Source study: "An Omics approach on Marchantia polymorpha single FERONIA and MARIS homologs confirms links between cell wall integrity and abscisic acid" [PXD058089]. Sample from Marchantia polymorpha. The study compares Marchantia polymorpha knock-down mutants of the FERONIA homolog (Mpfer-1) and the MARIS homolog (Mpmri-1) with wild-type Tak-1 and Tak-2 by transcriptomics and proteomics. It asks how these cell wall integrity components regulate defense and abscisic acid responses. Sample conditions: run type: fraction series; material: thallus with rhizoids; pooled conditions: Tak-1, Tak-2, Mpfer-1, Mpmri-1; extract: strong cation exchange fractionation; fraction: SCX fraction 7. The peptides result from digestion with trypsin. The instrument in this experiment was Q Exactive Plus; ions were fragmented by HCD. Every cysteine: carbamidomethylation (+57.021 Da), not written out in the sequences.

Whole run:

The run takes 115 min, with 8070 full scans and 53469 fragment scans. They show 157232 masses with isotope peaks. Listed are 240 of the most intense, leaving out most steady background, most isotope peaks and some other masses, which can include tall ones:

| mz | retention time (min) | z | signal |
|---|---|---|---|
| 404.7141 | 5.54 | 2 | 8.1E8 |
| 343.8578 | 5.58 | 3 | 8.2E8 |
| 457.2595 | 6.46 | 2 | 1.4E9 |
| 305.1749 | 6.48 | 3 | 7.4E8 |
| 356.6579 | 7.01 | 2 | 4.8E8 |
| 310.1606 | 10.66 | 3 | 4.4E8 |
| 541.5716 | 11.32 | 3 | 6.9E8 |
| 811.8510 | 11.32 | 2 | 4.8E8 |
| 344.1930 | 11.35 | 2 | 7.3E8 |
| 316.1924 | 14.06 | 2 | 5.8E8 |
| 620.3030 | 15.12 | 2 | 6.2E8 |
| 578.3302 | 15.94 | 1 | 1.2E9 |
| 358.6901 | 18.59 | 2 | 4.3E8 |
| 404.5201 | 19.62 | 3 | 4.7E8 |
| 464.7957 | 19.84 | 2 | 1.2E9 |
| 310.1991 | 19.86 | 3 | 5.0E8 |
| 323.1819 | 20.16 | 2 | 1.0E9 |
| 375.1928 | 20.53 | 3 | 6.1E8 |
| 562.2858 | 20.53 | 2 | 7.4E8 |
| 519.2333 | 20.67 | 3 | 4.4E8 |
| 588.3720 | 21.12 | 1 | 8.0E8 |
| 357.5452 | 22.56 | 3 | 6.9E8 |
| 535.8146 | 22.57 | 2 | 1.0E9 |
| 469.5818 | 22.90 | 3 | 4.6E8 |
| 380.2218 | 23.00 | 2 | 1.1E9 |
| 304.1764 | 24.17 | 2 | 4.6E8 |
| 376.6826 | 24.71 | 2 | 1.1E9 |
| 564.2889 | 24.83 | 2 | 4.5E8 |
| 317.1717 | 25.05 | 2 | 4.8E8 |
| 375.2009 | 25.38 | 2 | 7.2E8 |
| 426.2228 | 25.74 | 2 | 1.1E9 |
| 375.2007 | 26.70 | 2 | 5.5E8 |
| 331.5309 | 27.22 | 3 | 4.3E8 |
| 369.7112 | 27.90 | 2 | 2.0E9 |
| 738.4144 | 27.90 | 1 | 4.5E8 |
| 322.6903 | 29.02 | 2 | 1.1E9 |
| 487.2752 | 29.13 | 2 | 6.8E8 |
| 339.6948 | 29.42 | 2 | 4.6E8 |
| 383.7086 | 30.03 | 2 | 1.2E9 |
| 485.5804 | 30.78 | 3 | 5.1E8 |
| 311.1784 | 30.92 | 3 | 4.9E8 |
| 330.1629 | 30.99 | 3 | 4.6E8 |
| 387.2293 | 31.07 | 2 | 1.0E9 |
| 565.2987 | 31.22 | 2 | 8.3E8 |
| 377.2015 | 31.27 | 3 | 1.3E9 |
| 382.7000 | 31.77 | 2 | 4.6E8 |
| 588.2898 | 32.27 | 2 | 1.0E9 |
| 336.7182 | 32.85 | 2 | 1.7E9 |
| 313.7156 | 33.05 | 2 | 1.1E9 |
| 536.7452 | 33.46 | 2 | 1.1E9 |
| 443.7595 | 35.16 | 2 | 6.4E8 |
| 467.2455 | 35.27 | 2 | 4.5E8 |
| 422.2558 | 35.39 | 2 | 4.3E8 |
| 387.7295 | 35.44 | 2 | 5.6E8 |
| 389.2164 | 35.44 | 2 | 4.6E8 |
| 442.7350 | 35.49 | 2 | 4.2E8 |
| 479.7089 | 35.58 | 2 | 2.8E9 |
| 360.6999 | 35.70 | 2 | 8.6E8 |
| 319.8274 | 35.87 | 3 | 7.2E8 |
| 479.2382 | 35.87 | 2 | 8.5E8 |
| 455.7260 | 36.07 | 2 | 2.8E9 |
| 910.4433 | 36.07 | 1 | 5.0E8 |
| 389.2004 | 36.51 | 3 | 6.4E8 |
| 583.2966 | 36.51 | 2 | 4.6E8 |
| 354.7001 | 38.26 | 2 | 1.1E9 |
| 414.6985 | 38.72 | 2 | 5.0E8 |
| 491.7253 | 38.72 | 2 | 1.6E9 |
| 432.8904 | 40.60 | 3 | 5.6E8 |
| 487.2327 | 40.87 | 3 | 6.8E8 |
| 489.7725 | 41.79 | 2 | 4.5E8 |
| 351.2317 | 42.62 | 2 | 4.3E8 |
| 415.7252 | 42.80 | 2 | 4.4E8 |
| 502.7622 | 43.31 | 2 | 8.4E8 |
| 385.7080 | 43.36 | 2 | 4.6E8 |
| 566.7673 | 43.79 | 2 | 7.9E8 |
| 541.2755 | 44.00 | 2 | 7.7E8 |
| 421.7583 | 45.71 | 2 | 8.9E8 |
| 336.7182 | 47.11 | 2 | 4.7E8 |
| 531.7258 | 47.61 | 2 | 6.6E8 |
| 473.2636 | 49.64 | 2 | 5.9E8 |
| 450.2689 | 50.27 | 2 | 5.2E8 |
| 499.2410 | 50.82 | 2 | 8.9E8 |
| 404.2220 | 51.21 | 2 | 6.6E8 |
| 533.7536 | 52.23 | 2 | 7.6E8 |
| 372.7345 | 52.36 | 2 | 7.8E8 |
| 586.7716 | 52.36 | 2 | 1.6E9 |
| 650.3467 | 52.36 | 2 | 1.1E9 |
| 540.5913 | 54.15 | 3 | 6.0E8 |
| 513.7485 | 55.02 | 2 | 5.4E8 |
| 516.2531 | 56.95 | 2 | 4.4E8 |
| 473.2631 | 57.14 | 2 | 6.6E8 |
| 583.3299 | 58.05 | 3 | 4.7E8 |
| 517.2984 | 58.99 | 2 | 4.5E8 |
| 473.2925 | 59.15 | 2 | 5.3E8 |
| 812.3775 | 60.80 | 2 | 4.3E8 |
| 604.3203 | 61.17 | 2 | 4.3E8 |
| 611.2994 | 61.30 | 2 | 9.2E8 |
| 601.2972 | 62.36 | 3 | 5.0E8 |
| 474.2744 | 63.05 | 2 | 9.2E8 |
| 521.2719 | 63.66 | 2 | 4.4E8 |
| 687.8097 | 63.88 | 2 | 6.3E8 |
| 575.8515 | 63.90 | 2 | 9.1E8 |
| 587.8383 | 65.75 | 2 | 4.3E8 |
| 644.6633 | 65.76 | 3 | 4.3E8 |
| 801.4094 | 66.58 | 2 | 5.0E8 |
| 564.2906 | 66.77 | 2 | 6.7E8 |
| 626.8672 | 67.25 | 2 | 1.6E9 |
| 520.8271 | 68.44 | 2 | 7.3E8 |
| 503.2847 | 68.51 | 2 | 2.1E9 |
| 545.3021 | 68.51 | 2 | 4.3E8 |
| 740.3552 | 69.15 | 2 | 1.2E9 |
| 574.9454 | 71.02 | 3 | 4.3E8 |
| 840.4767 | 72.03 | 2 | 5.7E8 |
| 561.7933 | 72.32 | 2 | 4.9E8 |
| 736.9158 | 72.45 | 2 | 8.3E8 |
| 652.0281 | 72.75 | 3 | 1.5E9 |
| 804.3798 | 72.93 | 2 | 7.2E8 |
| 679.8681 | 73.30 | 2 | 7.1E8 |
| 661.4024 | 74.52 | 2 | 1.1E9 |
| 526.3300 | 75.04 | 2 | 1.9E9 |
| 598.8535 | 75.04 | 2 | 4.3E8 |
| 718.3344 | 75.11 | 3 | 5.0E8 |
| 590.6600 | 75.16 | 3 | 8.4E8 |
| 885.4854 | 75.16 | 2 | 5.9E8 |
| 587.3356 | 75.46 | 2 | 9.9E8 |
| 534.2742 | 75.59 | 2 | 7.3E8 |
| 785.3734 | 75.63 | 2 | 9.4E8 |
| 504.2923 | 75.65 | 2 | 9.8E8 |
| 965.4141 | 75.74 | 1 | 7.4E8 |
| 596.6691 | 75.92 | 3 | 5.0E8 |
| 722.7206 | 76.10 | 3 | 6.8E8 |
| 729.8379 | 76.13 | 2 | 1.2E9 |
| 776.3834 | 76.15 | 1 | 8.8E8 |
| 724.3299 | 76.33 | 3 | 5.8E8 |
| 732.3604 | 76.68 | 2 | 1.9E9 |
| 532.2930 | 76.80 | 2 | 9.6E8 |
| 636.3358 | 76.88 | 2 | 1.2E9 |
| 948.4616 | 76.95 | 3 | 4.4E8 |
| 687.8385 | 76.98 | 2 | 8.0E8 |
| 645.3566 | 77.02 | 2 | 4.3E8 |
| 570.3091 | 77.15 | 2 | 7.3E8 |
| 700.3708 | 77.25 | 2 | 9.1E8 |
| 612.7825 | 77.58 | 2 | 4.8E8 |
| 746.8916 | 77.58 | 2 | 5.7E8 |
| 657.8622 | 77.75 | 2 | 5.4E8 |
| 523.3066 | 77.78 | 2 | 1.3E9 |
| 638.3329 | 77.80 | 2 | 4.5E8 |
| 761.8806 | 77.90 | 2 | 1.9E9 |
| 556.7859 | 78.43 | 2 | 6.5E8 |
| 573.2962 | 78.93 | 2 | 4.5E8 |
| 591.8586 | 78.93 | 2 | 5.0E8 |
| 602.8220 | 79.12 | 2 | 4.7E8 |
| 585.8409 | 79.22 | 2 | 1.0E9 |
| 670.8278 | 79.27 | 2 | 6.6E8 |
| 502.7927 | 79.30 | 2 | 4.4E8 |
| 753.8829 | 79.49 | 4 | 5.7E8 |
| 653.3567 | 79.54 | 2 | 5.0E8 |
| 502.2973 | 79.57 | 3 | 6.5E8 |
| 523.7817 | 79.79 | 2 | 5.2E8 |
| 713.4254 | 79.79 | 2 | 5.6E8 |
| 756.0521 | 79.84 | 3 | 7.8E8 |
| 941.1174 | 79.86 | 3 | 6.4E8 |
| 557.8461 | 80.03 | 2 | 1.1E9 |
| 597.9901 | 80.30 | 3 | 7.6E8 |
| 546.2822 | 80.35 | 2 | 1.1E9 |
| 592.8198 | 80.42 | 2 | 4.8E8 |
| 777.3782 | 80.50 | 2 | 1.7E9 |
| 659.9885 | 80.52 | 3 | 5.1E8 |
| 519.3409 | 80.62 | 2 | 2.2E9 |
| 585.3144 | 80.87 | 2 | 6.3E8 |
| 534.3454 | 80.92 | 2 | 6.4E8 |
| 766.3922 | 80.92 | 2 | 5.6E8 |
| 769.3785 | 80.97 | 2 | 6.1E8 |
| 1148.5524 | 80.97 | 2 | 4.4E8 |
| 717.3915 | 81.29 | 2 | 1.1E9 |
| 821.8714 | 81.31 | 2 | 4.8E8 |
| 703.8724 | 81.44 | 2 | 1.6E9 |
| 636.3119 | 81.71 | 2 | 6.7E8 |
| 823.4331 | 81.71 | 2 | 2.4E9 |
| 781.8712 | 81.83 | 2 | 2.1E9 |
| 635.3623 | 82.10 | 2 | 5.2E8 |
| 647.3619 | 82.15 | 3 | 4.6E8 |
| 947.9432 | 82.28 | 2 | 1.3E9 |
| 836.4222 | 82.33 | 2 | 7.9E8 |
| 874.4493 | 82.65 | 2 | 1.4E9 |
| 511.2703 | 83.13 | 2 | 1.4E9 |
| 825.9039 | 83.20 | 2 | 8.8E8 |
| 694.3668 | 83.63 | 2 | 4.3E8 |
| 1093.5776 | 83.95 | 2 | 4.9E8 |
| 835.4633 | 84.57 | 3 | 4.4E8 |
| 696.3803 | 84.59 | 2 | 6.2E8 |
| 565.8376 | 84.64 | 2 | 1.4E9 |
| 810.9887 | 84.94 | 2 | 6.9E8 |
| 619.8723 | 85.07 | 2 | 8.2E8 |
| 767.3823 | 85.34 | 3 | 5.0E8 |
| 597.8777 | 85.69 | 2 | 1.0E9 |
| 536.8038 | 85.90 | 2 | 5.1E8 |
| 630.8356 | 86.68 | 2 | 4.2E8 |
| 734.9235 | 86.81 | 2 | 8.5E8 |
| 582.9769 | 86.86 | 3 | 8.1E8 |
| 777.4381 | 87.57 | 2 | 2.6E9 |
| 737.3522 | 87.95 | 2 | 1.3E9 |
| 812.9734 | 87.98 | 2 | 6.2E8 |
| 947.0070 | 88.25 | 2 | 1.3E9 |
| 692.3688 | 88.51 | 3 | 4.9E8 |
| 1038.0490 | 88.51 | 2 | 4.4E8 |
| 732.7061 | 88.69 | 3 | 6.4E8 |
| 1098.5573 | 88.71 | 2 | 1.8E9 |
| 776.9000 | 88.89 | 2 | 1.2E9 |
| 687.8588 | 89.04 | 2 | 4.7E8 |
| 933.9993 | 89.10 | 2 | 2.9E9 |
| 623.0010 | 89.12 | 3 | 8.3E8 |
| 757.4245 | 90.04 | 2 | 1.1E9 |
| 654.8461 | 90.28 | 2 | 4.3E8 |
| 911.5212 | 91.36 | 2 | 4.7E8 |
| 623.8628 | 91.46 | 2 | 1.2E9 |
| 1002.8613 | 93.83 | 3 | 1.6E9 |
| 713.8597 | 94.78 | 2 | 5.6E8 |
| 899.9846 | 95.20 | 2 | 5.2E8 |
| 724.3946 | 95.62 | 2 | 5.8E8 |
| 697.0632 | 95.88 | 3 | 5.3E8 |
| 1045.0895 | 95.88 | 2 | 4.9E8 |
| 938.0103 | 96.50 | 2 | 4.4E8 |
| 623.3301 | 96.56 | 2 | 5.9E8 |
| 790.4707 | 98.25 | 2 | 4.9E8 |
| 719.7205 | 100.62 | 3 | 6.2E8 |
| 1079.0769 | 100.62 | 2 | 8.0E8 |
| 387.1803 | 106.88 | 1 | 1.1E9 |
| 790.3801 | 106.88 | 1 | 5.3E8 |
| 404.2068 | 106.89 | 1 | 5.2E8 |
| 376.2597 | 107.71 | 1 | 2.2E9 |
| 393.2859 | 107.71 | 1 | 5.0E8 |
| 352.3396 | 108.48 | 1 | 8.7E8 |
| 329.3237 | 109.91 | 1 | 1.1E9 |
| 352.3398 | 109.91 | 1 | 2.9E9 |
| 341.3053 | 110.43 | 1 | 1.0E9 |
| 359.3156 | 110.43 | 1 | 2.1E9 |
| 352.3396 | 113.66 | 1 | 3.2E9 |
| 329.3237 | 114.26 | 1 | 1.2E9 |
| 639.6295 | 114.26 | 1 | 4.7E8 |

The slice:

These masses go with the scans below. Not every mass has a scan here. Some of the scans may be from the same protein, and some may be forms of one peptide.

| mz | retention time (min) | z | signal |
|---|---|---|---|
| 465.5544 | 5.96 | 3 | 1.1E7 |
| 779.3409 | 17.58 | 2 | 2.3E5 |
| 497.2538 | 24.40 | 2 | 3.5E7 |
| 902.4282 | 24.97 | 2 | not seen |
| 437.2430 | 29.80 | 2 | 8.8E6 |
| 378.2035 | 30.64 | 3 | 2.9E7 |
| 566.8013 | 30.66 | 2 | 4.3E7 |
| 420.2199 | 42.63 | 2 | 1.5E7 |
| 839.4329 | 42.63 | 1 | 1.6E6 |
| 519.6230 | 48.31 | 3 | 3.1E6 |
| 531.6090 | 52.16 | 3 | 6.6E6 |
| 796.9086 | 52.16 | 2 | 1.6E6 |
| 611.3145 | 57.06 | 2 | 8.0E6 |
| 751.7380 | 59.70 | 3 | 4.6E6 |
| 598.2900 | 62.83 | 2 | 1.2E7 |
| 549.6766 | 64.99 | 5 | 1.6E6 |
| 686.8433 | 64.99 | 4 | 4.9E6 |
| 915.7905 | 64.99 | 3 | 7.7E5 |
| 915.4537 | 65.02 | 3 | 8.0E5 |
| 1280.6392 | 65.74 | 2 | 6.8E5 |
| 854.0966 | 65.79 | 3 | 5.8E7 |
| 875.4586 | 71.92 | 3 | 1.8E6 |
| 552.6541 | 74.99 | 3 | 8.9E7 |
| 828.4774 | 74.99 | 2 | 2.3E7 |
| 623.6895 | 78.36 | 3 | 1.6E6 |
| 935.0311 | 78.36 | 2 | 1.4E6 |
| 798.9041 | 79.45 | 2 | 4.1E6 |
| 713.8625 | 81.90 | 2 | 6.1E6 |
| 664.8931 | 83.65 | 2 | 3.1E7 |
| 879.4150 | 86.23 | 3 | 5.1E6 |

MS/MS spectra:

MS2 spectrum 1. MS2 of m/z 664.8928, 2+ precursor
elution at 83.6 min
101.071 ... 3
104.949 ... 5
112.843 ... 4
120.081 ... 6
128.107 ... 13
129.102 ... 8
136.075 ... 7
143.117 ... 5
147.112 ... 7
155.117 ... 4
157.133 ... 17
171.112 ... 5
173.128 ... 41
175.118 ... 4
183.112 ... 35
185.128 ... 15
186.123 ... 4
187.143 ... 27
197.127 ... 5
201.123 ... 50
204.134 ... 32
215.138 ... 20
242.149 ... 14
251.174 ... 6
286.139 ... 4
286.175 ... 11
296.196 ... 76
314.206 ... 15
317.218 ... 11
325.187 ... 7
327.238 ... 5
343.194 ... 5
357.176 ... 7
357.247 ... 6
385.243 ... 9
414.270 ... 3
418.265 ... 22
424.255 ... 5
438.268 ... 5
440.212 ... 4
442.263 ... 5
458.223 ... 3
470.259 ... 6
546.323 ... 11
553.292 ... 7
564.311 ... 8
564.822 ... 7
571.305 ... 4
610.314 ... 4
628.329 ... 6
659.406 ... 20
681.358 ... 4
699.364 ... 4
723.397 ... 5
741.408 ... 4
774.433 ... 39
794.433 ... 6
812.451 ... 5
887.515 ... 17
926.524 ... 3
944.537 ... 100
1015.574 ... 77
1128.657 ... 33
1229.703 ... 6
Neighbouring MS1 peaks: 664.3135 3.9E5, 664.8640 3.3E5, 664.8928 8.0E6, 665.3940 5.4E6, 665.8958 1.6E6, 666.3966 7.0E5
Ions assigned:
ion	m/z
y1 +K	147.11
y2 +G	204.13
y3 +I	317.22
y4 +T	418.27
y5 +Q	546.32
y6 +L	659.41
y7 +D	774.43
y8 +L	887.52
y9 +G	944.54
y10 +A	1015.57
y11 +L	1128.66
y12 +T	1229.70
b2 +VT	201.12
b3 +L	314.21
b4 +A	385.24
b5 +G	442.26
y1-H2O	129.10
y2-H2O	186.12
y9-H2O	926.52
b2-H2O	183.11
b3-H2O	296.20
b5-H2O	424.26
a2	173.13
a4	357.25
a5	414.27
int. GL-CO	143.12
int. LA-CO	157.13
int. GL	171.11
int. LA	185.13
int. TL-CO	187.14
int. TL-H2O	197.13
int. TL	215.14
int. LQ	242.15
int. GLD	286.14
int. TLA	286.18
int. LQT-H2O	325.19
int. LQT	343.19
int. DLQ	357.18
int. DLQT	458.22
int. LDLQ	470.26
Q immonium	101.07
Top candidate: VTLAGLDLQTIGK
Probability correct: 0.99
Next best: n/a

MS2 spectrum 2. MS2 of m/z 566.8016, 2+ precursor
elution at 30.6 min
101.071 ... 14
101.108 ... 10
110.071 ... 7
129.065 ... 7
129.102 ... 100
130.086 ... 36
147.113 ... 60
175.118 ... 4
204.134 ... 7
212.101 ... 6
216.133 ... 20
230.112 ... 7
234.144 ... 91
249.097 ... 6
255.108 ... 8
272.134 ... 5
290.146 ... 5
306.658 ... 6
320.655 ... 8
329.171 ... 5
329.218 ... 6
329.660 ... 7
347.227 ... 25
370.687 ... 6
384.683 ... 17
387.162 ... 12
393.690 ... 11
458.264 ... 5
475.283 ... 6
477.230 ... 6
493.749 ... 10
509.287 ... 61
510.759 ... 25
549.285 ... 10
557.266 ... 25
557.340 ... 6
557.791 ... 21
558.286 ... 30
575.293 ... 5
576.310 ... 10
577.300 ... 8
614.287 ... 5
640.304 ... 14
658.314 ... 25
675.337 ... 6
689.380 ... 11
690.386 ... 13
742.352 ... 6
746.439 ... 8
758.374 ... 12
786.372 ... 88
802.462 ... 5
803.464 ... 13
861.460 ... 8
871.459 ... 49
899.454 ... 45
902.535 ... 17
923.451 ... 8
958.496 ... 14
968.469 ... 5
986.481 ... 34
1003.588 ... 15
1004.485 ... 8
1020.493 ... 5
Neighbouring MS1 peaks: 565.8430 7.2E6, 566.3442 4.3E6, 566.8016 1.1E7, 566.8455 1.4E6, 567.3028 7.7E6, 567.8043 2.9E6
Ions assigned:
ion	m/z
y1 +K	147.11
y2 +S	234.14
y3 +L	347.23
y4 +Q	475.28
y7 +GLT	746.44
y8 +D	861.46
y9++ +R	509.29
b2 +DR	272.13
b3 +D	387.16
b5 +GL	557.27
b6 +T	658.31
b6++	329.66
b7 +Q	786.37
b7++	393.69
b8 +L	899.45
b9 +S	986.48
b9++	493.75
y1-H2O	129.10
y1-NH3	130.09
y2-H2O	216.13
y3-H2O	329.22
y4-NH3	458.26
b2-NH3	255.11
b6-H2O	640.30
b6-H2O++	320.66
b7-H2O++	384.68
b9-H2O	968.47
a7	758.37
a8	871.46
a9	958.50
precursor-H2O++	557.79
precursor-NH3++	558.29
int. TQ-H2O	212.10
int. TQ	230.11
Q immonium	101.07
K immonium	101.11
Top candidate: DRDGLTQLSK
Probability correct: 0.99
Next best: n/a

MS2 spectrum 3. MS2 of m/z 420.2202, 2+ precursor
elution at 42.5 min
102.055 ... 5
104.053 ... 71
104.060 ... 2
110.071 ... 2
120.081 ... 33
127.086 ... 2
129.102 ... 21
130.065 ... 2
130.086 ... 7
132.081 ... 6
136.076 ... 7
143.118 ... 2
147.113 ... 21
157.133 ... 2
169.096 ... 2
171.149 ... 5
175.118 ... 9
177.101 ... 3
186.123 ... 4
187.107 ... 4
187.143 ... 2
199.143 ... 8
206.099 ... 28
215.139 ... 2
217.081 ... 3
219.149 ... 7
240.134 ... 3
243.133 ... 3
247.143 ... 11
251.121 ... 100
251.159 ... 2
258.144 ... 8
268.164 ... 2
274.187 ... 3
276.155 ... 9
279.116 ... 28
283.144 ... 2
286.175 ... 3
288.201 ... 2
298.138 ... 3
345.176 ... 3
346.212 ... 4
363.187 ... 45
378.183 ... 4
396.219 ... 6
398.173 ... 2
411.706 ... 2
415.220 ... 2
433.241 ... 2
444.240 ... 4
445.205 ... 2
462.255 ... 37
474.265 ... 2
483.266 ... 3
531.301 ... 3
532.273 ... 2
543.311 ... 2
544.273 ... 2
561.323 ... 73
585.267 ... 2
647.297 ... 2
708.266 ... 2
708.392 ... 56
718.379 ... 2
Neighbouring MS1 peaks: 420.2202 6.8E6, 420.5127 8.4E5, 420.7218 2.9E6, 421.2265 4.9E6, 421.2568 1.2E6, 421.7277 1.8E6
Ions assigned:
ion	m/z
y1 +K	147.11
y2 +E	276.16
y3 +S	363.19
y4 +V	462.26
y5 +V	561.32
y6 +F	708.39
b2 +MF	279.12
b3 +V	378.18
y1-H2O	129.10
y1-NH3	130.09
y2-H2O	258.14
y3-H2O	345.18
y4-H2O	444.24
y5-H2O	543.31
a2	251.12
precursor-NH3++	411.71
int. VS-H2O	169.10
int. VV-CO	171.15
int. VS	187.11
int. VV	199.14
int. SE	217.08
int. FV-CO	219.15
int. FV	247.14
int. VVS-H2O	268.16
int. VVS	286.18
int. FVV	346.21
int. VVSE	415.22
int. FVVS	433.24
E immonium	102.06
M immonium	104.05
F immonium	120.08
Top candidate: MFVVSEK
Probability correct: 0.99
Next best: n/a

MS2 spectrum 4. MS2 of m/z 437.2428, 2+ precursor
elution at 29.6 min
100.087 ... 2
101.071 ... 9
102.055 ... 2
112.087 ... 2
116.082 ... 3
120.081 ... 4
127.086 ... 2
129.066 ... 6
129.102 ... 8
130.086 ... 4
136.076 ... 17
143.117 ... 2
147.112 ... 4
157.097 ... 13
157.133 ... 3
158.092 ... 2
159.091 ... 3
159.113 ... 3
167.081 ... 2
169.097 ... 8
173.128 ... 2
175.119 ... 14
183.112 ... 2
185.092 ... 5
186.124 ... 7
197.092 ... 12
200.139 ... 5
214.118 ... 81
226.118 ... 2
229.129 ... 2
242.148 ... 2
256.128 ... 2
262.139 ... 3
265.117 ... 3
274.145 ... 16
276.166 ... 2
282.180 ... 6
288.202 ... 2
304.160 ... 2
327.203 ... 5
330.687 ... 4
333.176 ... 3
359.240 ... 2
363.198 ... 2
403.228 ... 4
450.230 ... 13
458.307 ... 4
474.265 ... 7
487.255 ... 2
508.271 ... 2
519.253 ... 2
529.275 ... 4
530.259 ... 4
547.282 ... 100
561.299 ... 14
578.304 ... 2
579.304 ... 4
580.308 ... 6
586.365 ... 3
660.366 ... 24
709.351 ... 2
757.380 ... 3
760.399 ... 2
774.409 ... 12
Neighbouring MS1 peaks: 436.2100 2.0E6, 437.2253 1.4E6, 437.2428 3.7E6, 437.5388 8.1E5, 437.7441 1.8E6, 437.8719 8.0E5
Ions assigned:
ion	m/z
y1 +R	175.12
y2 +T	276.17
y3 +S	363.20
y4 +S	450.23
y5 +P	547.28
y5++	274.15
y6 +L	660.37
y6++	330.69
y7 +N	774.41
b2 +VN	214.12
b3 +L	327.20
y1-NH3	158.09
y5-H2O	529.28
y5-NH3	530.26
y7-NH3	757.38
b2-NH3	197.09
b6-H2O	580.31
a2	186.12
int. PS-CO	157.10
int. PS-H2O	167.08
int. PS	185.09
R-NH3 immonium	112.09
Top candidate: VNLPSSTR
Probability correct: 0.99
Next best: n/a

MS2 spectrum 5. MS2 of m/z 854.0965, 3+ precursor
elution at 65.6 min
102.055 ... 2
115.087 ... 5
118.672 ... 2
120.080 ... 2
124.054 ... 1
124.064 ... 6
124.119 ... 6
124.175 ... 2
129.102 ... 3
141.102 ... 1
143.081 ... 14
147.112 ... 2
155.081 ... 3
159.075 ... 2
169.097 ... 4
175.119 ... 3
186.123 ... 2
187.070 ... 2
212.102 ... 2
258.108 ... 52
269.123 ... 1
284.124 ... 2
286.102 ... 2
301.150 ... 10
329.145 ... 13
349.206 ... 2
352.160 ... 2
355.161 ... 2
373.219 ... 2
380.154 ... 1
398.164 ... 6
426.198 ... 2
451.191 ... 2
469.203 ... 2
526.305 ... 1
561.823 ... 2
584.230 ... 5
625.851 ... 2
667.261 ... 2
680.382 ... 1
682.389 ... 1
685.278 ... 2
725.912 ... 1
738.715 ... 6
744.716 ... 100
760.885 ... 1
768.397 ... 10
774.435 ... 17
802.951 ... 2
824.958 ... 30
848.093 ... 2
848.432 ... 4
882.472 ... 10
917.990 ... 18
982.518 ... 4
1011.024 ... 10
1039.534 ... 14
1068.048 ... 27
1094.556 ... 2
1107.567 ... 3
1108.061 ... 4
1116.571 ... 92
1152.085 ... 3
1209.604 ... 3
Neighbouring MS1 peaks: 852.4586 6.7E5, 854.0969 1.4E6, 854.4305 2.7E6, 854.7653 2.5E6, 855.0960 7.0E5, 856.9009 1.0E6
Ions assigned:
ion	m/z
y1 +R	175.12
y3 +PT	373.22
y6++ +PAR	349.21
y10++	526.31
y11++ +A	561.82
y13++ +GA	625.85
y14++ +L	682.39
y15++ +S	725.91
y16++ +P	774.44
y17++ +T	824.96
y18++ +D	882.47
y19++ +A	917.99
y20++ +E	982.52
y21++ +G	1011.02
y22++ +G	1039.53
y23++ +G	1068.05
y24++ +P	1116.57
y25++ +A	1152.09
y25+++	768.40
y26++ +D	1209.60
b2 +AA	143.08
b3 +D	258.11
b4 +A	329.15
b5 +P	426.20
y6-NH3	680.38
y24-H2O++	1107.57
y24-NH3++	1108.06
a2	115.09
a4	301.15
precursor-H2O+++	848.09
int. AP-CO	141.10
int. PG	155.08
int. AD-CO	159.08
int. AP	169.10
int. AD	187.07
int. PGG	212.10
int. PGGG	269.12
int. DAP	284.12
int. ADAP	355.16
int. PGGGE	398.16
int. PGGGEA	469.20
E immonium	102.06
precursor-H2O+++ M+1	848.43
Top candidate: AADAPGGGEADTPSLGAAGPSLPARPTR
Probability correct: 0.99
Next best: n/a

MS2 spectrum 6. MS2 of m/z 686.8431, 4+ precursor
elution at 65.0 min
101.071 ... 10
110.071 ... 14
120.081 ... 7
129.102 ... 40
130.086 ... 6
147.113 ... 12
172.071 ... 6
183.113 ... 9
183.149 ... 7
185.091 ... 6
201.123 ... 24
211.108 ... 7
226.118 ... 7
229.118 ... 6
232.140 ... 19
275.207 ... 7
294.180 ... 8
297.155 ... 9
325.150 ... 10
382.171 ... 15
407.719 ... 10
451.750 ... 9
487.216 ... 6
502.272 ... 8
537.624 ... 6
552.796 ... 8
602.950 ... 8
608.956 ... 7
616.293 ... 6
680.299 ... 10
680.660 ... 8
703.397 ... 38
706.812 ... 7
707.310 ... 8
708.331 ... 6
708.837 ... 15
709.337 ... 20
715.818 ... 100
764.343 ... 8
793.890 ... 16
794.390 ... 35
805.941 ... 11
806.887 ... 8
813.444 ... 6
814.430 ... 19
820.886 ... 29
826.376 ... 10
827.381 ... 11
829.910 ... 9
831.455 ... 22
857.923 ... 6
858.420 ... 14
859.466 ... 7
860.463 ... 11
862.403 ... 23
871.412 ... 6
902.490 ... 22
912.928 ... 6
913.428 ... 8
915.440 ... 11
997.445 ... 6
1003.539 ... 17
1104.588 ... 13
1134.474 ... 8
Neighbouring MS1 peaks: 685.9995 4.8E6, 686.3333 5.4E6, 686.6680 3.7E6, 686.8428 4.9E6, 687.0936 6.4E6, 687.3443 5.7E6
Ions assigned:
ion	m/z
y1 +K	147.11
y2 +K	275.21
y6	703.40
y7 +Q	831.46
y8 +A	902.49
y8++	451.75
y9 +T	1003.54
y9++	502.27
y10 +T	1104.59
y10++	552.80
y16++	805.94
y16+++	537.62
b4	487.22
b9	1134.47
b12++ +PGA	680.30
b13++ +A	715.82
b14++ +P	764.34
b15++ +I	820.89
b16++ +T	871.41
y1-H2O	129.10
y1-NH3	130.09
y7-H2O	813.44
y7-NH3	814.43
y7-NH3++	407.72
b6-H2O++	382.17
b13-H2O++	706.81
b13-NH3++	707.31
b16-H2O++	862.40
b17-H2O++	912.93
b17-NH3++	913.43
int. PGA	226.12
int. PGAA	297.16
Q immonium	101.07
H immonium	110.07
F immonium	120.08
Top candidate: DDKQFFTDHPGAAPITTAQGEELKK
Probability correct: 0.99
Next best: n/a

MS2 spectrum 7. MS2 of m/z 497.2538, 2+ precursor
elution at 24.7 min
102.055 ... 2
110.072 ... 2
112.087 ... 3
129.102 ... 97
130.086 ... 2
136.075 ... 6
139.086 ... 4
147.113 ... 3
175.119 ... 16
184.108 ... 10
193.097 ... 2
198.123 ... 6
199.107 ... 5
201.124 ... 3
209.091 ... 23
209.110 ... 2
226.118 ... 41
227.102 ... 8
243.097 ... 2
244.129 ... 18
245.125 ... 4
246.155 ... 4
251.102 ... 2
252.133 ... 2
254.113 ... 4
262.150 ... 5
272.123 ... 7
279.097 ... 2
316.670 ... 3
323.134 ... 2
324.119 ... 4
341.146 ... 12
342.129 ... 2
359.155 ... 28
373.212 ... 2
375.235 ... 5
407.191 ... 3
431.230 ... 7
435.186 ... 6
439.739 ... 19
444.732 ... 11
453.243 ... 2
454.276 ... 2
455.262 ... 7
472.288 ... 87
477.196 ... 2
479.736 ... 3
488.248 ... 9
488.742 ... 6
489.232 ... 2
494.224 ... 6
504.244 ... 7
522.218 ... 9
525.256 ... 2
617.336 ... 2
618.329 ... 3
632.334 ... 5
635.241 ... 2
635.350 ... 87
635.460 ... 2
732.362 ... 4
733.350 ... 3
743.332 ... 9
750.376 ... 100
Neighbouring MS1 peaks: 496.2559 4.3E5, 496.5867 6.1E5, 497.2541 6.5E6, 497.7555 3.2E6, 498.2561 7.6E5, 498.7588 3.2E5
Ions assigned:
ion	m/z
y1 +R	175.12
y2 +S	262.15
y3 +L	375.24
y4 +P	472.29
y5 +Y	635.35
y6 +D	750.38
y7++ +K	439.74
b2 +DK	244.13
b3 +D	359.16
b4 +Y	522.22
b6 +PL	732.36
y2-NH3	245.13
y4-H2O	454.28
y4-NH3	455.26
y5-H2O	617.34
y5-NH3	618.33
y6-NH3	733.35
y7-NH3++	431.23
b2-H2O	226.12
b2-NH3	227.10
b3-H2O	341.15
b3-NH3	342.13
a4	494.22
precursor-H2O++	488.25
precursor-NH3++	488.74
int. LS	201.12
int. DY-CO	251.10
int. DY	279.10
int. KDY	407.19
int. DYPL	489.23
int. KDYP	504.24
R-NH3 immonium	112.09
Y immonium	136.08
Top candidate: DKDYPLSR
Probability correct: 0.99
Next best: n/a

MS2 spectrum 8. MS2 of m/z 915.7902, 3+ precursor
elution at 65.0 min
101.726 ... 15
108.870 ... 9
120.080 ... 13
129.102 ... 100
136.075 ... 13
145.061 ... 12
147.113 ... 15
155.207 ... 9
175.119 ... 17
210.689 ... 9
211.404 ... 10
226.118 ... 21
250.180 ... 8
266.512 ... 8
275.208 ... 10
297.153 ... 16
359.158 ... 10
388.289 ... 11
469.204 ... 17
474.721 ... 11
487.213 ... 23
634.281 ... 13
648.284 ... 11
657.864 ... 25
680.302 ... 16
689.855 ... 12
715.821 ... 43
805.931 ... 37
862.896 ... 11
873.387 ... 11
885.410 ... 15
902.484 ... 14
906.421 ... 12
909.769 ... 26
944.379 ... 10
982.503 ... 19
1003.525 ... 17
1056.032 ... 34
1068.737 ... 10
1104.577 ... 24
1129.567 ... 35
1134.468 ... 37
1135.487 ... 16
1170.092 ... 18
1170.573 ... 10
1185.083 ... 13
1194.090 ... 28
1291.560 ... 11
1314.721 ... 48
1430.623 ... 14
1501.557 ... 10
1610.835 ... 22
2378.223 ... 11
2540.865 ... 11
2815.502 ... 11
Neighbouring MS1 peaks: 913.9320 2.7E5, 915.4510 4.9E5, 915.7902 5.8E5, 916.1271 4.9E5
Ions assigned:
ion	m/z
y1 +K	147.11
y2 +K	275.21
y3 +L	388.29
y8	902.48
y9 +T	1003.53
y10 +T	1104.58
y12 +PI	1314.72
y12++	657.86
y16	1610.84
y16++	805.93
y19++ +TDH	982.50
y20++ +F	1056.03
y21++ +F	1129.57
b3 +DDK	359.16
b4 +Q	487.21
b5 +F	634.28
b9	1134.47
b12++ +PGA	680.30
b13 +A	1430.62
b13++	715.82
y1-H2O	129.10
y22-NH3++	1185.08
b4-H2O	469.20
b16-NH3++	862.90
precursor-NH3+++	909.77
int. PGA	226.12
int. PGAA	297.15
F immonium	120.08
Top candidate: DDKQFFTDHPGAAPITTAQGEELKK with an M+1 precursor
Probability correct: 0.99
Next best: n/a

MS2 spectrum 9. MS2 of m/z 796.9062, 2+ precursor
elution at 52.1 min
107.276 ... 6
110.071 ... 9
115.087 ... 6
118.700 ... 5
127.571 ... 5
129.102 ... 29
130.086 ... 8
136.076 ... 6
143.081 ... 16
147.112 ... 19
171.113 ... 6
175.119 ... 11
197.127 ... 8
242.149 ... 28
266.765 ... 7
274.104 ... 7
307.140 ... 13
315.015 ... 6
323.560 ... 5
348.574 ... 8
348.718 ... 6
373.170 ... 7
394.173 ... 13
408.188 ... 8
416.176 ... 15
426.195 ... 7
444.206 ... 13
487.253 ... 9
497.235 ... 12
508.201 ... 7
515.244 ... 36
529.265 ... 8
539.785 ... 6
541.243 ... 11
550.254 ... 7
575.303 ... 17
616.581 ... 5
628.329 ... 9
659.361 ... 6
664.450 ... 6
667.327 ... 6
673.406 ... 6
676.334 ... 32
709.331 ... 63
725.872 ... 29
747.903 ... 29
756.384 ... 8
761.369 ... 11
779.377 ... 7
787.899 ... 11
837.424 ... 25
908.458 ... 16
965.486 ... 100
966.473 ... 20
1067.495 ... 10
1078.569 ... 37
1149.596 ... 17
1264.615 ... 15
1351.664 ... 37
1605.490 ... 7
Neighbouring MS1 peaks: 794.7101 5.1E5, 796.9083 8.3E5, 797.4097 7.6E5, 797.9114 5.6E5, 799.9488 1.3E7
Ions assigned:
ion	m/z
y1 +K	147.11
y2 +C	307.14
y3 +S	394.17
y4 +F	541.24
y6 +PA	709.33
y7 +K	837.42
y8 +A	908.46
y9 +G	965.49
y10 +I	1078.57
y10++	539.79
y11 +A	1149.60
y11++	575.30
y12 +D	1264.62
y13 +S	1351.66
y13++	676.33
y14++ +V	725.87
b2 +AA	143.08
b3 +V	242.15
b5 +SD	444.21
b6 +A	515.24
b7 +I	628.33
b9 +GA	756.38
y1-H2O	129.10
y1-NH3	130.09
y13-H2O++	667.33
b5-H2O	426.20
b6-H2O	497.24
a2	115.09
precursor-H2O++	787.90
int. AV	171.11
int. SDA	274.10
int. AVSD	373.17
Top candidate: AAVSDAIGAKPAFSCK
Probability correct: 0.99
Next best: n/a

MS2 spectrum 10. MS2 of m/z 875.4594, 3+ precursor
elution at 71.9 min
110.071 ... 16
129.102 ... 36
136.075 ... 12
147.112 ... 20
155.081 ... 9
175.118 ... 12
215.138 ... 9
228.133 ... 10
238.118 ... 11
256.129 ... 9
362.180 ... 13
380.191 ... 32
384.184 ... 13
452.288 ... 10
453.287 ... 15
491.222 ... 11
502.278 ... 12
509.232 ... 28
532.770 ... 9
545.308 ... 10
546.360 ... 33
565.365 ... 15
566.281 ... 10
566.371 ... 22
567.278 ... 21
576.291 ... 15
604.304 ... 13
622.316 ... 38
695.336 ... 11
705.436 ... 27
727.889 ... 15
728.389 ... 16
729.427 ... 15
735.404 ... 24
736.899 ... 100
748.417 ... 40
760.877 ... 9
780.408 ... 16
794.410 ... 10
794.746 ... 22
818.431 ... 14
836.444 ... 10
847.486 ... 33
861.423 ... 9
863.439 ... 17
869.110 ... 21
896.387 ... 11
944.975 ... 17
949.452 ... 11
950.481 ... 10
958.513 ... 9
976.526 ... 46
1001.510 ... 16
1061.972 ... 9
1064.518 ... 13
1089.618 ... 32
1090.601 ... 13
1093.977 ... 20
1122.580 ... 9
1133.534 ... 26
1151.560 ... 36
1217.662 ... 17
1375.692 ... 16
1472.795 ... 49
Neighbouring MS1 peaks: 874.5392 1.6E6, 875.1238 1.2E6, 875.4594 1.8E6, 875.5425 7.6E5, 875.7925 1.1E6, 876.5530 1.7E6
Ions assigned: none made
Top candidate: not identified

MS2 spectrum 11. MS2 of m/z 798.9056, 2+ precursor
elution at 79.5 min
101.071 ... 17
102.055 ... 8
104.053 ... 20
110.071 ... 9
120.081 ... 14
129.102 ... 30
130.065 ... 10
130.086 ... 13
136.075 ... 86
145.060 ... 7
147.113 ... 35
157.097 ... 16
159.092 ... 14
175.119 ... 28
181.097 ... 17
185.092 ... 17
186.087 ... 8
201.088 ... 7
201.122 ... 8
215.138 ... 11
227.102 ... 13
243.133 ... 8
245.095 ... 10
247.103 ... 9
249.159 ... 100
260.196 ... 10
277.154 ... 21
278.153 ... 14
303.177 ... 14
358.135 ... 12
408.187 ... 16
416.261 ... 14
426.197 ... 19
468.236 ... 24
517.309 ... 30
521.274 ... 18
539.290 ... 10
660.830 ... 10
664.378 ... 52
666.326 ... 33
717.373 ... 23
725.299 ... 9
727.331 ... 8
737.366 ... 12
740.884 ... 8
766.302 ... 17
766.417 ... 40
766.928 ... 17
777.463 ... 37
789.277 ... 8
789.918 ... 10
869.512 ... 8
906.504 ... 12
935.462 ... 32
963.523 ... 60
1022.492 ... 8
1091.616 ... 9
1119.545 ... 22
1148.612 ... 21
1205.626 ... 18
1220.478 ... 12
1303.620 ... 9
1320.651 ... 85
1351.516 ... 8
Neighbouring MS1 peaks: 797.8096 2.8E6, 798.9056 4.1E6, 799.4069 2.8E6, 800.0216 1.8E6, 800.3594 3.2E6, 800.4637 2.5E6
Ions assigned:
ion	m/z
y1 +R	175.12
y2 +Q	303.18
y3 +L	416.26
y4 +T	517.31
y5 +F	664.38
y6 +I	777.46
y7 +E	906.50
y8 +G	963.52
y10 +GQ	1148.61
y11 +G	1205.63
y12 +N[Deamidated]	1320.65
y12++	660.83
y13++ +L	717.37
b2 +YL	277.15
y12-NH3	1303.62
a2	249.16
int. GQ	186.09
int. TL	215.14
int. EI	243.13
int. N[Deamidated]GGQ	358.14
Q immonium	101.07
E immonium	102.06
F immonium	120.08
Y immonium	136.08
Top candidate: YLN[Deamidated]GGQGEIFTLQR
Probability correct: 0.90
Next best: n/a

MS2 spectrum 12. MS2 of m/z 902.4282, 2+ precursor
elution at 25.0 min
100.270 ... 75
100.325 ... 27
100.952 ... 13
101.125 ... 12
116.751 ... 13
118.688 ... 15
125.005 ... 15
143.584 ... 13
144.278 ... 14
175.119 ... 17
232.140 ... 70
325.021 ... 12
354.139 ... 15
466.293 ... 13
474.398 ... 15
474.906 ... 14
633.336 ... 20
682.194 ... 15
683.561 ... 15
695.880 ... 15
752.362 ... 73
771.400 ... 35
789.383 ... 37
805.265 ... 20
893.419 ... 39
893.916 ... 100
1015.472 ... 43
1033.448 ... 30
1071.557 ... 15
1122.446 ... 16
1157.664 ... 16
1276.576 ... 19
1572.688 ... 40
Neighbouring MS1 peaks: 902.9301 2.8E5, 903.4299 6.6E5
Ions assigned:
ion	m/z
y1 +R	175.12
y2 +G	232.14
y7	789.38
y9 +ED	1033.45
y11 +KD	1276.58
b6	771.40
b8 +ED	1015.47
precursor-H2O++	893.42
precursor-NH3++	893.92
Top candidate: RELEKDEDSLNQDGR
Probability correct: 0.90
Next best: n/a

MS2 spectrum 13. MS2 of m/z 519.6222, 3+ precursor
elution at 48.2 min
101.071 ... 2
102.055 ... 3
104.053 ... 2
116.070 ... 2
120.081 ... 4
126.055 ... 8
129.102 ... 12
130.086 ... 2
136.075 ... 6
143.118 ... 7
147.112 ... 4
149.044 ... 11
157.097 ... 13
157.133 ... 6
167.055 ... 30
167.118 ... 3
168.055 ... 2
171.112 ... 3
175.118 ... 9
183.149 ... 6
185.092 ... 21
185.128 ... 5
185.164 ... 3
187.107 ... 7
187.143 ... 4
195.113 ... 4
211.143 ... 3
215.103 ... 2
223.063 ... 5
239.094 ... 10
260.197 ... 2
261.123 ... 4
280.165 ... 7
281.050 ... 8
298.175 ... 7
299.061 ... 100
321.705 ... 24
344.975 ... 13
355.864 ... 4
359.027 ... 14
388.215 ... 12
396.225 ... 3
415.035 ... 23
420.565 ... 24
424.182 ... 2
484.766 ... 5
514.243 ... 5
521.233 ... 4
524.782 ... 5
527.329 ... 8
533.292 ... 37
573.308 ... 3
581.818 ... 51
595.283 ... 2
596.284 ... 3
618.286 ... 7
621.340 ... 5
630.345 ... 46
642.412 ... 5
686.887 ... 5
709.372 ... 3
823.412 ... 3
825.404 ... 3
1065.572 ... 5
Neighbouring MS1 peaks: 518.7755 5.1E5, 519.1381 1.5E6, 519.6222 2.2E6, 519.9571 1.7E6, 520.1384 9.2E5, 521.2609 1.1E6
Ions assigned:
ion	m/z
y1 +R	175.12
y5++	321.71
y8++ +PND	484.77
y9 +P	1065.57
y9++	533.29
y10++ +P	581.82
y11++ +P	630.35
y11+++	420.57
y12++ +L	686.89
b2 +SP	185.09
b3 +L	298.18
y9-NH3++	524.78
y10-NH3++	573.31
y11-H2O++	621.34
b3-H2O	280.17
a2	157.10
int. PPND	424.18
int. PPPND	521.23
int. PPPPND	618.29
Top candidate: SPLPPPPNDTRPIR
Probability correct: 0.99
Next best: n/a

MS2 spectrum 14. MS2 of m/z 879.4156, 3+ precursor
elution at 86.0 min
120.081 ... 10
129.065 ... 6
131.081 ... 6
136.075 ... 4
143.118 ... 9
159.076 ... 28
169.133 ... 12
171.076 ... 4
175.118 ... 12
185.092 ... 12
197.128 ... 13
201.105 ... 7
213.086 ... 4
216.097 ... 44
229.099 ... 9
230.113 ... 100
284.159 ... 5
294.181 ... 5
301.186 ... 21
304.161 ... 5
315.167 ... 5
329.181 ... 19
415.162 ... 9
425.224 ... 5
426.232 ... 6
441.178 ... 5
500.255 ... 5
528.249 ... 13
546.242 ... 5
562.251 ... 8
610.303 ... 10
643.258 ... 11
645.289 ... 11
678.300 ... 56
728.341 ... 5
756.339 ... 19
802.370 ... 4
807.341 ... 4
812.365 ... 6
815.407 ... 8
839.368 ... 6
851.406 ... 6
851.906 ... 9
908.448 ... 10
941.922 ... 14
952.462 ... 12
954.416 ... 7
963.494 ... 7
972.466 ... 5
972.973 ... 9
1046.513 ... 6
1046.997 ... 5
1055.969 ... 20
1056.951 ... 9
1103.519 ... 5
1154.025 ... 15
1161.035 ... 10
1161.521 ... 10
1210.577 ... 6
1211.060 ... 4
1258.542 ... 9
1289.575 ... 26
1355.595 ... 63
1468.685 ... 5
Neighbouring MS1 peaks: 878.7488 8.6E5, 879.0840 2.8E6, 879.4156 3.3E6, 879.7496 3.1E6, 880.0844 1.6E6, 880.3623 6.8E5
Ions assigned:
ion	m/z
y1 +R	175.12
y5	610.30
y7 +SD	812.37
y11	1258.54
y12 +P	1355.60
y12++	678.30
y13 +L	1468.69
y17++	941.92
y19++ +PM	1055.97
y21++ +PV	1154.03
b2 +SA	159.08
b3 +A	230.11
b4 +V	329.18
b5 +P	426.23
a2	131.08
a4	301.19
int. VP-CO	169.13
int. PS	185.09
int. VP	197.13
int. PM-CO	201.11
int. PD	213.09
int. PM	229.10
int. PVP	294.18
int. PDMA	415.16
int. PVPM	425.22
int. PMPD	441.18
int. PDMAL	528.25
int. PMPDMA	643.26
F immonium	120.08
Top candidate: SAAVPVPMPDMALPPSFDSDNPSHR with an M+1 precursor
Probability correct: 0.99
Next best: n/a

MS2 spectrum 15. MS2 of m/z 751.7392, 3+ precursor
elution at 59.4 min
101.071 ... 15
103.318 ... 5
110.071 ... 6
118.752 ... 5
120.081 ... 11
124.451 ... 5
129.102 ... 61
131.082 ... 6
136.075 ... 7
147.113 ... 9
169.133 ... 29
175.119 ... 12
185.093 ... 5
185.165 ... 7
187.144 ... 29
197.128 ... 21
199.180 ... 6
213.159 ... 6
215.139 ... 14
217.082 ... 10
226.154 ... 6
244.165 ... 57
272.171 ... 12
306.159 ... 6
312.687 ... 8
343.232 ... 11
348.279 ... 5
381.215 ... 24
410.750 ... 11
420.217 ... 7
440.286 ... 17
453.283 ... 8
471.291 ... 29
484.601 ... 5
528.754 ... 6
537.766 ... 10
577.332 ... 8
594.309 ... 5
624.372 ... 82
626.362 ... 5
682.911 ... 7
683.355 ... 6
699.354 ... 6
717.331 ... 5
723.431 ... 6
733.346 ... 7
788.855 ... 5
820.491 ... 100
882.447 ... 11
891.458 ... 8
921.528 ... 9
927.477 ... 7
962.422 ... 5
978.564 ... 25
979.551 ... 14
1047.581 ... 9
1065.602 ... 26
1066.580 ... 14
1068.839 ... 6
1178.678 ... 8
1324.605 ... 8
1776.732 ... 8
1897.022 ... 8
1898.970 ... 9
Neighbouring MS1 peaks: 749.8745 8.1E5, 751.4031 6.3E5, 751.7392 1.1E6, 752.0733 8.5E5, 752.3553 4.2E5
Ions assigned:
ion	m/z
y1 +K	147.11
y2 +P	244.17
y4 +PV	440.29
y6 +PS	624.37
y6++	312.69
y8 +PV	820.49
y8++	410.75
y10 +GT	978.56
y11 +S	1065.60
y12 +L	1178.68
y19++	891.46
b2 +TL	215.14
b3 +K	343.23
b4 +Q	471.29
b11++	537.77
b12++ +L	594.31
y1-H2O	129.10
y2-H2O	226.15
y11-H2O	1047.58
y14-NH3++	683.36
y19-H2O++	882.45
b2-H2O	197.13
b4-H2O	453.28
b11-H2O++	528.75
a2	187.14
int. PS	185.09
int. PVPS	381.22
int. PVPSPV	577.33
Q immonium	101.07
Top candidate: TLKQPASGSGM[Oxidation]LSGTPVPSPVPK with an M+1 precursor
Probability correct: 0.99
Next best: n/a

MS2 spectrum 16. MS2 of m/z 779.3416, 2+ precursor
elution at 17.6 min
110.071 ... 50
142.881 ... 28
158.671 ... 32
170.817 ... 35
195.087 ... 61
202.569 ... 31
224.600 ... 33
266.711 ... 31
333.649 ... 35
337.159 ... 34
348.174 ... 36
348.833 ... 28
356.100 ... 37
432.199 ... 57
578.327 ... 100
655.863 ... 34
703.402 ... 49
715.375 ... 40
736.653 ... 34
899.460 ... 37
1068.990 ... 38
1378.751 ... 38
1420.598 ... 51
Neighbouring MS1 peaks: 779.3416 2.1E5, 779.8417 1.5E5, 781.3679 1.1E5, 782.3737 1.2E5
Ions assigned:
ion	m/z
y3 +PCR	432.20
y14	1420.60
b2 +HG	195.09
b4 +AA	337.16
H immonium	110.07
Top candidate: HGAASSSENDAVPCR
Probability correct: 0.75
Next best: n/a

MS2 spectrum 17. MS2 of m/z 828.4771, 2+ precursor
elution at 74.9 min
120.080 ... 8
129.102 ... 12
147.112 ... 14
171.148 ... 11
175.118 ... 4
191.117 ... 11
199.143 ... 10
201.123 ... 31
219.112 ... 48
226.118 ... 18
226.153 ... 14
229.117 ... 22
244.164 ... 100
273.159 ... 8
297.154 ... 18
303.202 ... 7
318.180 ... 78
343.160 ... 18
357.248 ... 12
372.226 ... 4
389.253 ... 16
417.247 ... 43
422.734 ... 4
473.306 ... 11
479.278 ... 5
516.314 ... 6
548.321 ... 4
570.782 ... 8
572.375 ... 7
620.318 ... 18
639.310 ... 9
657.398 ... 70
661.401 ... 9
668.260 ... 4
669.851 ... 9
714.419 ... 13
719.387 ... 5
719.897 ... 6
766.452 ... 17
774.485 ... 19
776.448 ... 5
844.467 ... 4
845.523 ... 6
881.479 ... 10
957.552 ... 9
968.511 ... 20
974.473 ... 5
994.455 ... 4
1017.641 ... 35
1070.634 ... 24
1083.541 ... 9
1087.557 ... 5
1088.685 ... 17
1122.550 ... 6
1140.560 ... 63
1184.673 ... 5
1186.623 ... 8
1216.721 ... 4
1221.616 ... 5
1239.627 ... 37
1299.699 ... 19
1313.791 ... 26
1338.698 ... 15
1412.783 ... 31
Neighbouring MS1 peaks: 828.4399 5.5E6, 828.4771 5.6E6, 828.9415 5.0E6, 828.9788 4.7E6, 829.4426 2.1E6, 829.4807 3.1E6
Ions assigned:
ion	m/z
y1 +K	147.11
y2 +P	244.16
y3 +I	357.25
y9	1017.64
y10 +A	1088.69
y12 +PQ	1313.79
y12++	657.40
y13++ +N	714.42
b2 +DI	229.12
b3 +N	343.16
b6 +PQA	639.31
b9 +PTH	974.47
b10 +I	1087.56
b11 +V	1186.62
b12 +I	1299.70
b13 +I	1412.78
y1-H2O	129.10
y2-H2O	226.15
a2	201.12
int. PQA	297.15
int. PTHIV	548.32
int. PTHIVI	661.40
Top candidate: DINPQAPTHIVIIPK
Probability correct: 0.99
Next best: n/a

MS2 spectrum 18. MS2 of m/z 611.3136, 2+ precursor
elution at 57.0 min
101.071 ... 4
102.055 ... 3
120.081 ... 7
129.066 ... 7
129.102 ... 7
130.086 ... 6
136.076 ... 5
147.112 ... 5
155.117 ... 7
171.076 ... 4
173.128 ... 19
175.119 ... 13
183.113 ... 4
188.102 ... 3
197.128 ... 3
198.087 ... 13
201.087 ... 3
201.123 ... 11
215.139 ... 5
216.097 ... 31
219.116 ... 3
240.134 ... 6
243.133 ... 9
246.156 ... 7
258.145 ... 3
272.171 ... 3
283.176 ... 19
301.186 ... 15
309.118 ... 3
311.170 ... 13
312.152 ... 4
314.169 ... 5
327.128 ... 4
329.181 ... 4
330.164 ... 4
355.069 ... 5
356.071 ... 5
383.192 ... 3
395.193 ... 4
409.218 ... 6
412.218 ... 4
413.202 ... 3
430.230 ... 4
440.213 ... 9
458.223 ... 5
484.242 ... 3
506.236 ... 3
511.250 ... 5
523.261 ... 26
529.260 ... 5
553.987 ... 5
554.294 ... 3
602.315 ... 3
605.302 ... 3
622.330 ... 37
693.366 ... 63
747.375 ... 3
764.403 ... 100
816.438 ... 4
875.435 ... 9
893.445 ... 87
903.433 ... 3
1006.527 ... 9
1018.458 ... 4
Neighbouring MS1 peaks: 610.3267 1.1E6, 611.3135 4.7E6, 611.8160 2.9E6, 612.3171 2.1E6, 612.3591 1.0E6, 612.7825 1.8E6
Ions assigned:
ion	m/z
y1 +R	175.12
y2 +A	246.16
y3 +Y	409.22
y4 +N	523.26
y5 +V	622.33
y6 +A	693.37
y7 +A	764.40
y8 +E	893.45
y9 +L	1006.53
b2 +AG	129.07
b3 +S	216.10
b4 +L	329.18
b5 +E	458.22
b6 +A	529.26
y4-NH3	506.24
y5-NH3	605.30
y7-NH3	747.38
y8-H2O	875.44
b3-H2O	198.09
b4-H2O	311.17
b5-H2O	440.21
b6-H2O	511.25
a2	101.07
a3	188.10
a4	301.19
a5	430.23
int. SL-CO	173.13
int. SL-H2O	183.11
int. EA	201.09
int. SL	201.12
int. LE-CO	215.14
int. GSL-H2O	240.13
int. LE	243.13
int. GSL	258.15
int. SLE-H2O	312.15
int. LEA	314.17
int. SLE	330.16
E immonium	102.06
Y immonium	136.08
Top candidate: AGSLEAAVNYAR
Probability correct: 0.99
Next best: n/a

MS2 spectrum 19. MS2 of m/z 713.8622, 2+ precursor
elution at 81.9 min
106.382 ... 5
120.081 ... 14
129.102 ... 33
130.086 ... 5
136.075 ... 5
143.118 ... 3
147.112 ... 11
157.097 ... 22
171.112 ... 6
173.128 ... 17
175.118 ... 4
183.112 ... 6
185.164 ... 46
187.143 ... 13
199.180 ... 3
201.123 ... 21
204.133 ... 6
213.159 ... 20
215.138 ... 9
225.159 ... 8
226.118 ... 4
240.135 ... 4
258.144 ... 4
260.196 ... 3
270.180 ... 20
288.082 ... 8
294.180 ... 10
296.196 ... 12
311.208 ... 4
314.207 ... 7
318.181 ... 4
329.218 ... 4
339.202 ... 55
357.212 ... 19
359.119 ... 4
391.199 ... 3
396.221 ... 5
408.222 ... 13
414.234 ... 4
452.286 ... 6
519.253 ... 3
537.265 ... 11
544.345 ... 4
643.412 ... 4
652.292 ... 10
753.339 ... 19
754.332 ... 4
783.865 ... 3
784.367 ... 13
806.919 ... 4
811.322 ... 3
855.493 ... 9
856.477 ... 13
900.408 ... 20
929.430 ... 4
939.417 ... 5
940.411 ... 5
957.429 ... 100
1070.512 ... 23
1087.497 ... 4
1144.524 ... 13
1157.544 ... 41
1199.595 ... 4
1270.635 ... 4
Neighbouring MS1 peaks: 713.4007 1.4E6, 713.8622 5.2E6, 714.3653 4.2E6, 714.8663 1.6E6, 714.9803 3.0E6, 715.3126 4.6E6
Ions assigned:
ion	m/z
y1 +K	147.11
y2 +F	294.18
y3 +N	408.22
y4 +E	537.27
y5 +D	652.29
y6 +T	753.34
y7 +F	900.41
y8 +G	957.43
y9 +I	1070.51
y10 +S	1157.54
y11 +I	1270.64
b2 +GV	157.10
b3 +I	270.18
b4 +S	357.21
y1-NH3	130.09
y3-NH3	391.20
y4-H2O	519.25
y8-H2O	939.42
b4-H2O	339.20
b5-H2O	452.29
a2	129.10
a4	329.22
int. IG-CO	143.12
int. IG	171.11
int. IS-CO	173.13
int. IS-H2O	183.11
int. IS	201.12
int. SIG-H2O	240.14
int. SIG	258.14
int. IGF	318.18
int. DEN	359.12
F immonium	120.08
Top candidate: GVISIGFTDENFK
Probability correct: 0.99
Next best: n/a
Likely interfering peptide: LVTIVGDKINNDPDVGNLLK (3+), giving b2 213.16, y2 260.20, b3 314.21, y5 544.35, y6 643.41, y8 855.49

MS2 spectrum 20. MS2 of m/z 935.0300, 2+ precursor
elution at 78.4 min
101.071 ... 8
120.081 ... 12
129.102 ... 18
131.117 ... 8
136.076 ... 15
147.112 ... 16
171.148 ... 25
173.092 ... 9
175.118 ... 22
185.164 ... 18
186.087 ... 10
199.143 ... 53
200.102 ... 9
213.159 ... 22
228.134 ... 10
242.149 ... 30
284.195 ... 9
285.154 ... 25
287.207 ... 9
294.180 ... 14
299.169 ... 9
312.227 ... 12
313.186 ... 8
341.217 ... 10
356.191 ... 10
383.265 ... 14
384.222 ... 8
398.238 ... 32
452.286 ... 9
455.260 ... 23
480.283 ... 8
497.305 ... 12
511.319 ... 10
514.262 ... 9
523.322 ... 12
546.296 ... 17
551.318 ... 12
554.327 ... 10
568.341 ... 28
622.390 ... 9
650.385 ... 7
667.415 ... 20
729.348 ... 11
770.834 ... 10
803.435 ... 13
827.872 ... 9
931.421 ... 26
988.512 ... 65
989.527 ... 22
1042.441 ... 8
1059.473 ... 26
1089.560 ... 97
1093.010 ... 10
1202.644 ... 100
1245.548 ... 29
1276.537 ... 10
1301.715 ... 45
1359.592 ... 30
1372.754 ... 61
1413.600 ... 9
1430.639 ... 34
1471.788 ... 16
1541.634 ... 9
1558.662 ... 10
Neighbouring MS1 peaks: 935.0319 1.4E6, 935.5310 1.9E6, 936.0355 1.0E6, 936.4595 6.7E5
Ions assigned:
ion	m/z
y1 +R	175.12
y6	546.30
y9 +SGI	803.44
y12 +GGA	988.51
y13 +T	1089.56
y14 +I	1202.64
y15 +V	1301.72
y16 +A	1372.75
b2 +LV	213.16
b4 +GQ	398.24
b5 +V	497.31
b6 +A	568.34
b7 +V	667.42
b5-NH3	480.28
b6-NH3	551.32
b7-NH3	650.39
a2	185.16
int. AT	173.09
int. GQ	186.09
int. GAA	200.10
int. QV	228.13
int. IGA	242.15
int. AVI	284.20
int. VGQ	285.15
int. QVA	299.17
int. IGAA	313.19
int. GQVA	356.19
int. VAVI	383.27
int. VGQV	384.22
Q immonium	101.07
Top candidate: LVGQVAVITGGASGIGAATAR
Probability correct: 0.99
Next best: n/a
Likely interfering peptide: VVIQANWQSDNTGYFK (2+), giving y1 147.11, b2 199.14, y2 294.18, b3 312.23, b5 511.32, y4 514.26, y9 1059.47, y10 1245.55, y11 1359.59

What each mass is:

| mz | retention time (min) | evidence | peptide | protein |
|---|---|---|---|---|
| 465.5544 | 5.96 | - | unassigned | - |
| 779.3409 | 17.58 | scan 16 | HGAASSSENDAVPCR (uncertain) | DUF4097 domain-containing protein (A0A176VJY2), if the peptide is right |
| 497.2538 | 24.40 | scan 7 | DKDYPLSR | AIG1-type G domain-containing protein (A0A176WM66) |
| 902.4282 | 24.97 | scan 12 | RELEKDEDSLNQDGR | NECAP PHear domain-containing protein (A0A2R6XJF9) |
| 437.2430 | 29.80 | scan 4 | VNLPSSTR | NECAP PHear domain-containing protein (A0A2R6XJF9) |
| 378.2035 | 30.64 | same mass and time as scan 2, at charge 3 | DRDGLTQLSK | HIT domain-containing protein (A0A176W4B2) |
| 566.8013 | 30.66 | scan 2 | DRDGLTQLSK | HIT domain-containing protein (A0A176W4B2) |
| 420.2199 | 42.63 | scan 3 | MFVVSEK | AIG1-type G domain-containing protein (A0A176WM66) |
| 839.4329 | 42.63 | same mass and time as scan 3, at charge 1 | MFVVSEK | AIG1-type G domain-containing protein (A0A176WM66) |
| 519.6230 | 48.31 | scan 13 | SPLPPPPNDTRPIR | NECAP PHear domain-containing protein (A0A2R6XJF9) |
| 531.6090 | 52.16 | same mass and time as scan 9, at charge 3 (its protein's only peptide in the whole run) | AAVSDAIGAKPAFSCK | Uncharacterized protein (A0A176VUB1) (rests on one peptide) |
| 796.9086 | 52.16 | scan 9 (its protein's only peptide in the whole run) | AAVSDAIGAKPAFSCK | Uncharacterized protein (A0A176VUB1) (rests on one peptide) |
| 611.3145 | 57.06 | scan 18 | AGSLEAAVNYAR | B30.2/SPRY domain-containing protein (A0AAF6AUH8) |
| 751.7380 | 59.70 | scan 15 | TLKQPASGSGM[Oxidation]LSGTPVPSPVPK with an M+1 precursor | NECAP PHear domain-containing protein (A0A2R6XJF9) |
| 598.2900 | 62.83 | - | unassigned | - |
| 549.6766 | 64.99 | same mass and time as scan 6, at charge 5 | DDKQFFTDHPGAAPITTAQGEELKK | Uncharacterized protein (A0A176WR15) |
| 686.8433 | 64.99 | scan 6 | DDKQFFTDHPGAAPITTAQGEELKK | Uncharacterized protein (A0A176WR15) |
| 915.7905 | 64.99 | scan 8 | DDKQFFTDHPGAAPITTAQGEELKK with an M+1 precursor | Uncharacterized protein (A0A176WR15) |
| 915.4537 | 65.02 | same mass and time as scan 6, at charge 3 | DDKQFFTDHPGAAPITTAQGEELKK | Uncharacterized protein (A0A176WR15) |
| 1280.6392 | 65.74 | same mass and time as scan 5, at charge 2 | AADAPGGGEADTPSLGAAGPSLPARPTR | AIG1-type G domain-containing protein (A0A176WM66) |
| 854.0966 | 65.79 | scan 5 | AADAPGGGEADTPSLGAAGPSLPARPTR | AIG1-type G domain-containing protein (A0A176WM66) |
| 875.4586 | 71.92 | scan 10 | unassigned | - |
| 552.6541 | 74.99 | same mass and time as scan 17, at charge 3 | DINPQAPTHIVIIPK | HIT domain-containing protein (A0A176W4B2) |
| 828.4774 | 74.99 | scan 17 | DINPQAPTHIVIIPK | HIT domain-containing protein (A0A176W4B2) |
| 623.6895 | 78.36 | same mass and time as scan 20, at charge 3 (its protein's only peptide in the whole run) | LVGQVAVITGGASGIGAATAR | Uncharacterized protein (A0A176VWT9) (rests on one peptide) |
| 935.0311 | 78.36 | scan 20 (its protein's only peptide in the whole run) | LVGQVAVITGGASGIGAATAR | Uncharacterized protein (A0A176VWT9) (rests on one peptide) |
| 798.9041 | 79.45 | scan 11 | YLN[Deamidated]GGQGEIFTLQR | B30.2/SPRY domain-containing protein (A0AAF6AUH8) |
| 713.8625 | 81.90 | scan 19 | GVISIGFTDENFK | B30.2/SPRY domain-containing protein (A0AAF6AUH8) |
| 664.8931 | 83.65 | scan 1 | VTLAGLDLQTIGK | AIG1-type G domain-containing protein (A0A176WM66) |
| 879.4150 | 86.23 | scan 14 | SAAVPVPMPDMALPPSFDSDNPSHR with an M+1 precursor | AIG1-type G domain-containing protein (A0A176WM66) |

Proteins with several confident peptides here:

- Scans 1, 3, 5, 7 and 14: 5 peptides of AIG1-type G domain-containing protein (AXG93_3296s1110, A0A176WM66). These scans cover residues 776-803, 1282-1306, 1341-1347, 1380-1392 and 1468-1475 of its 1610 residues.
- Scans 2 and 17: 2 peptides of HIT domain-containing protein (AXG93_3459s1110, A0A176W4B2). These scans cover residues 109-133 of its 199 residues.
- Scans 4, 12, 13 and 15: 4 peptides of NECAP PHear domain-containing protein (MARPO_0012s0162, A0A2R6XJF9). These scans cover residues 135-149, 172-194, 211-224 and 261-268 of its 281 residues.
- Scans 11, 18 and 19: 3 peptides of B30.2/SPRY domain-containing protein (Mp_1g26410, A0AAF6AUH8). These scans cover residues 100-112, 336-347 and 433-446 of its 456 residues.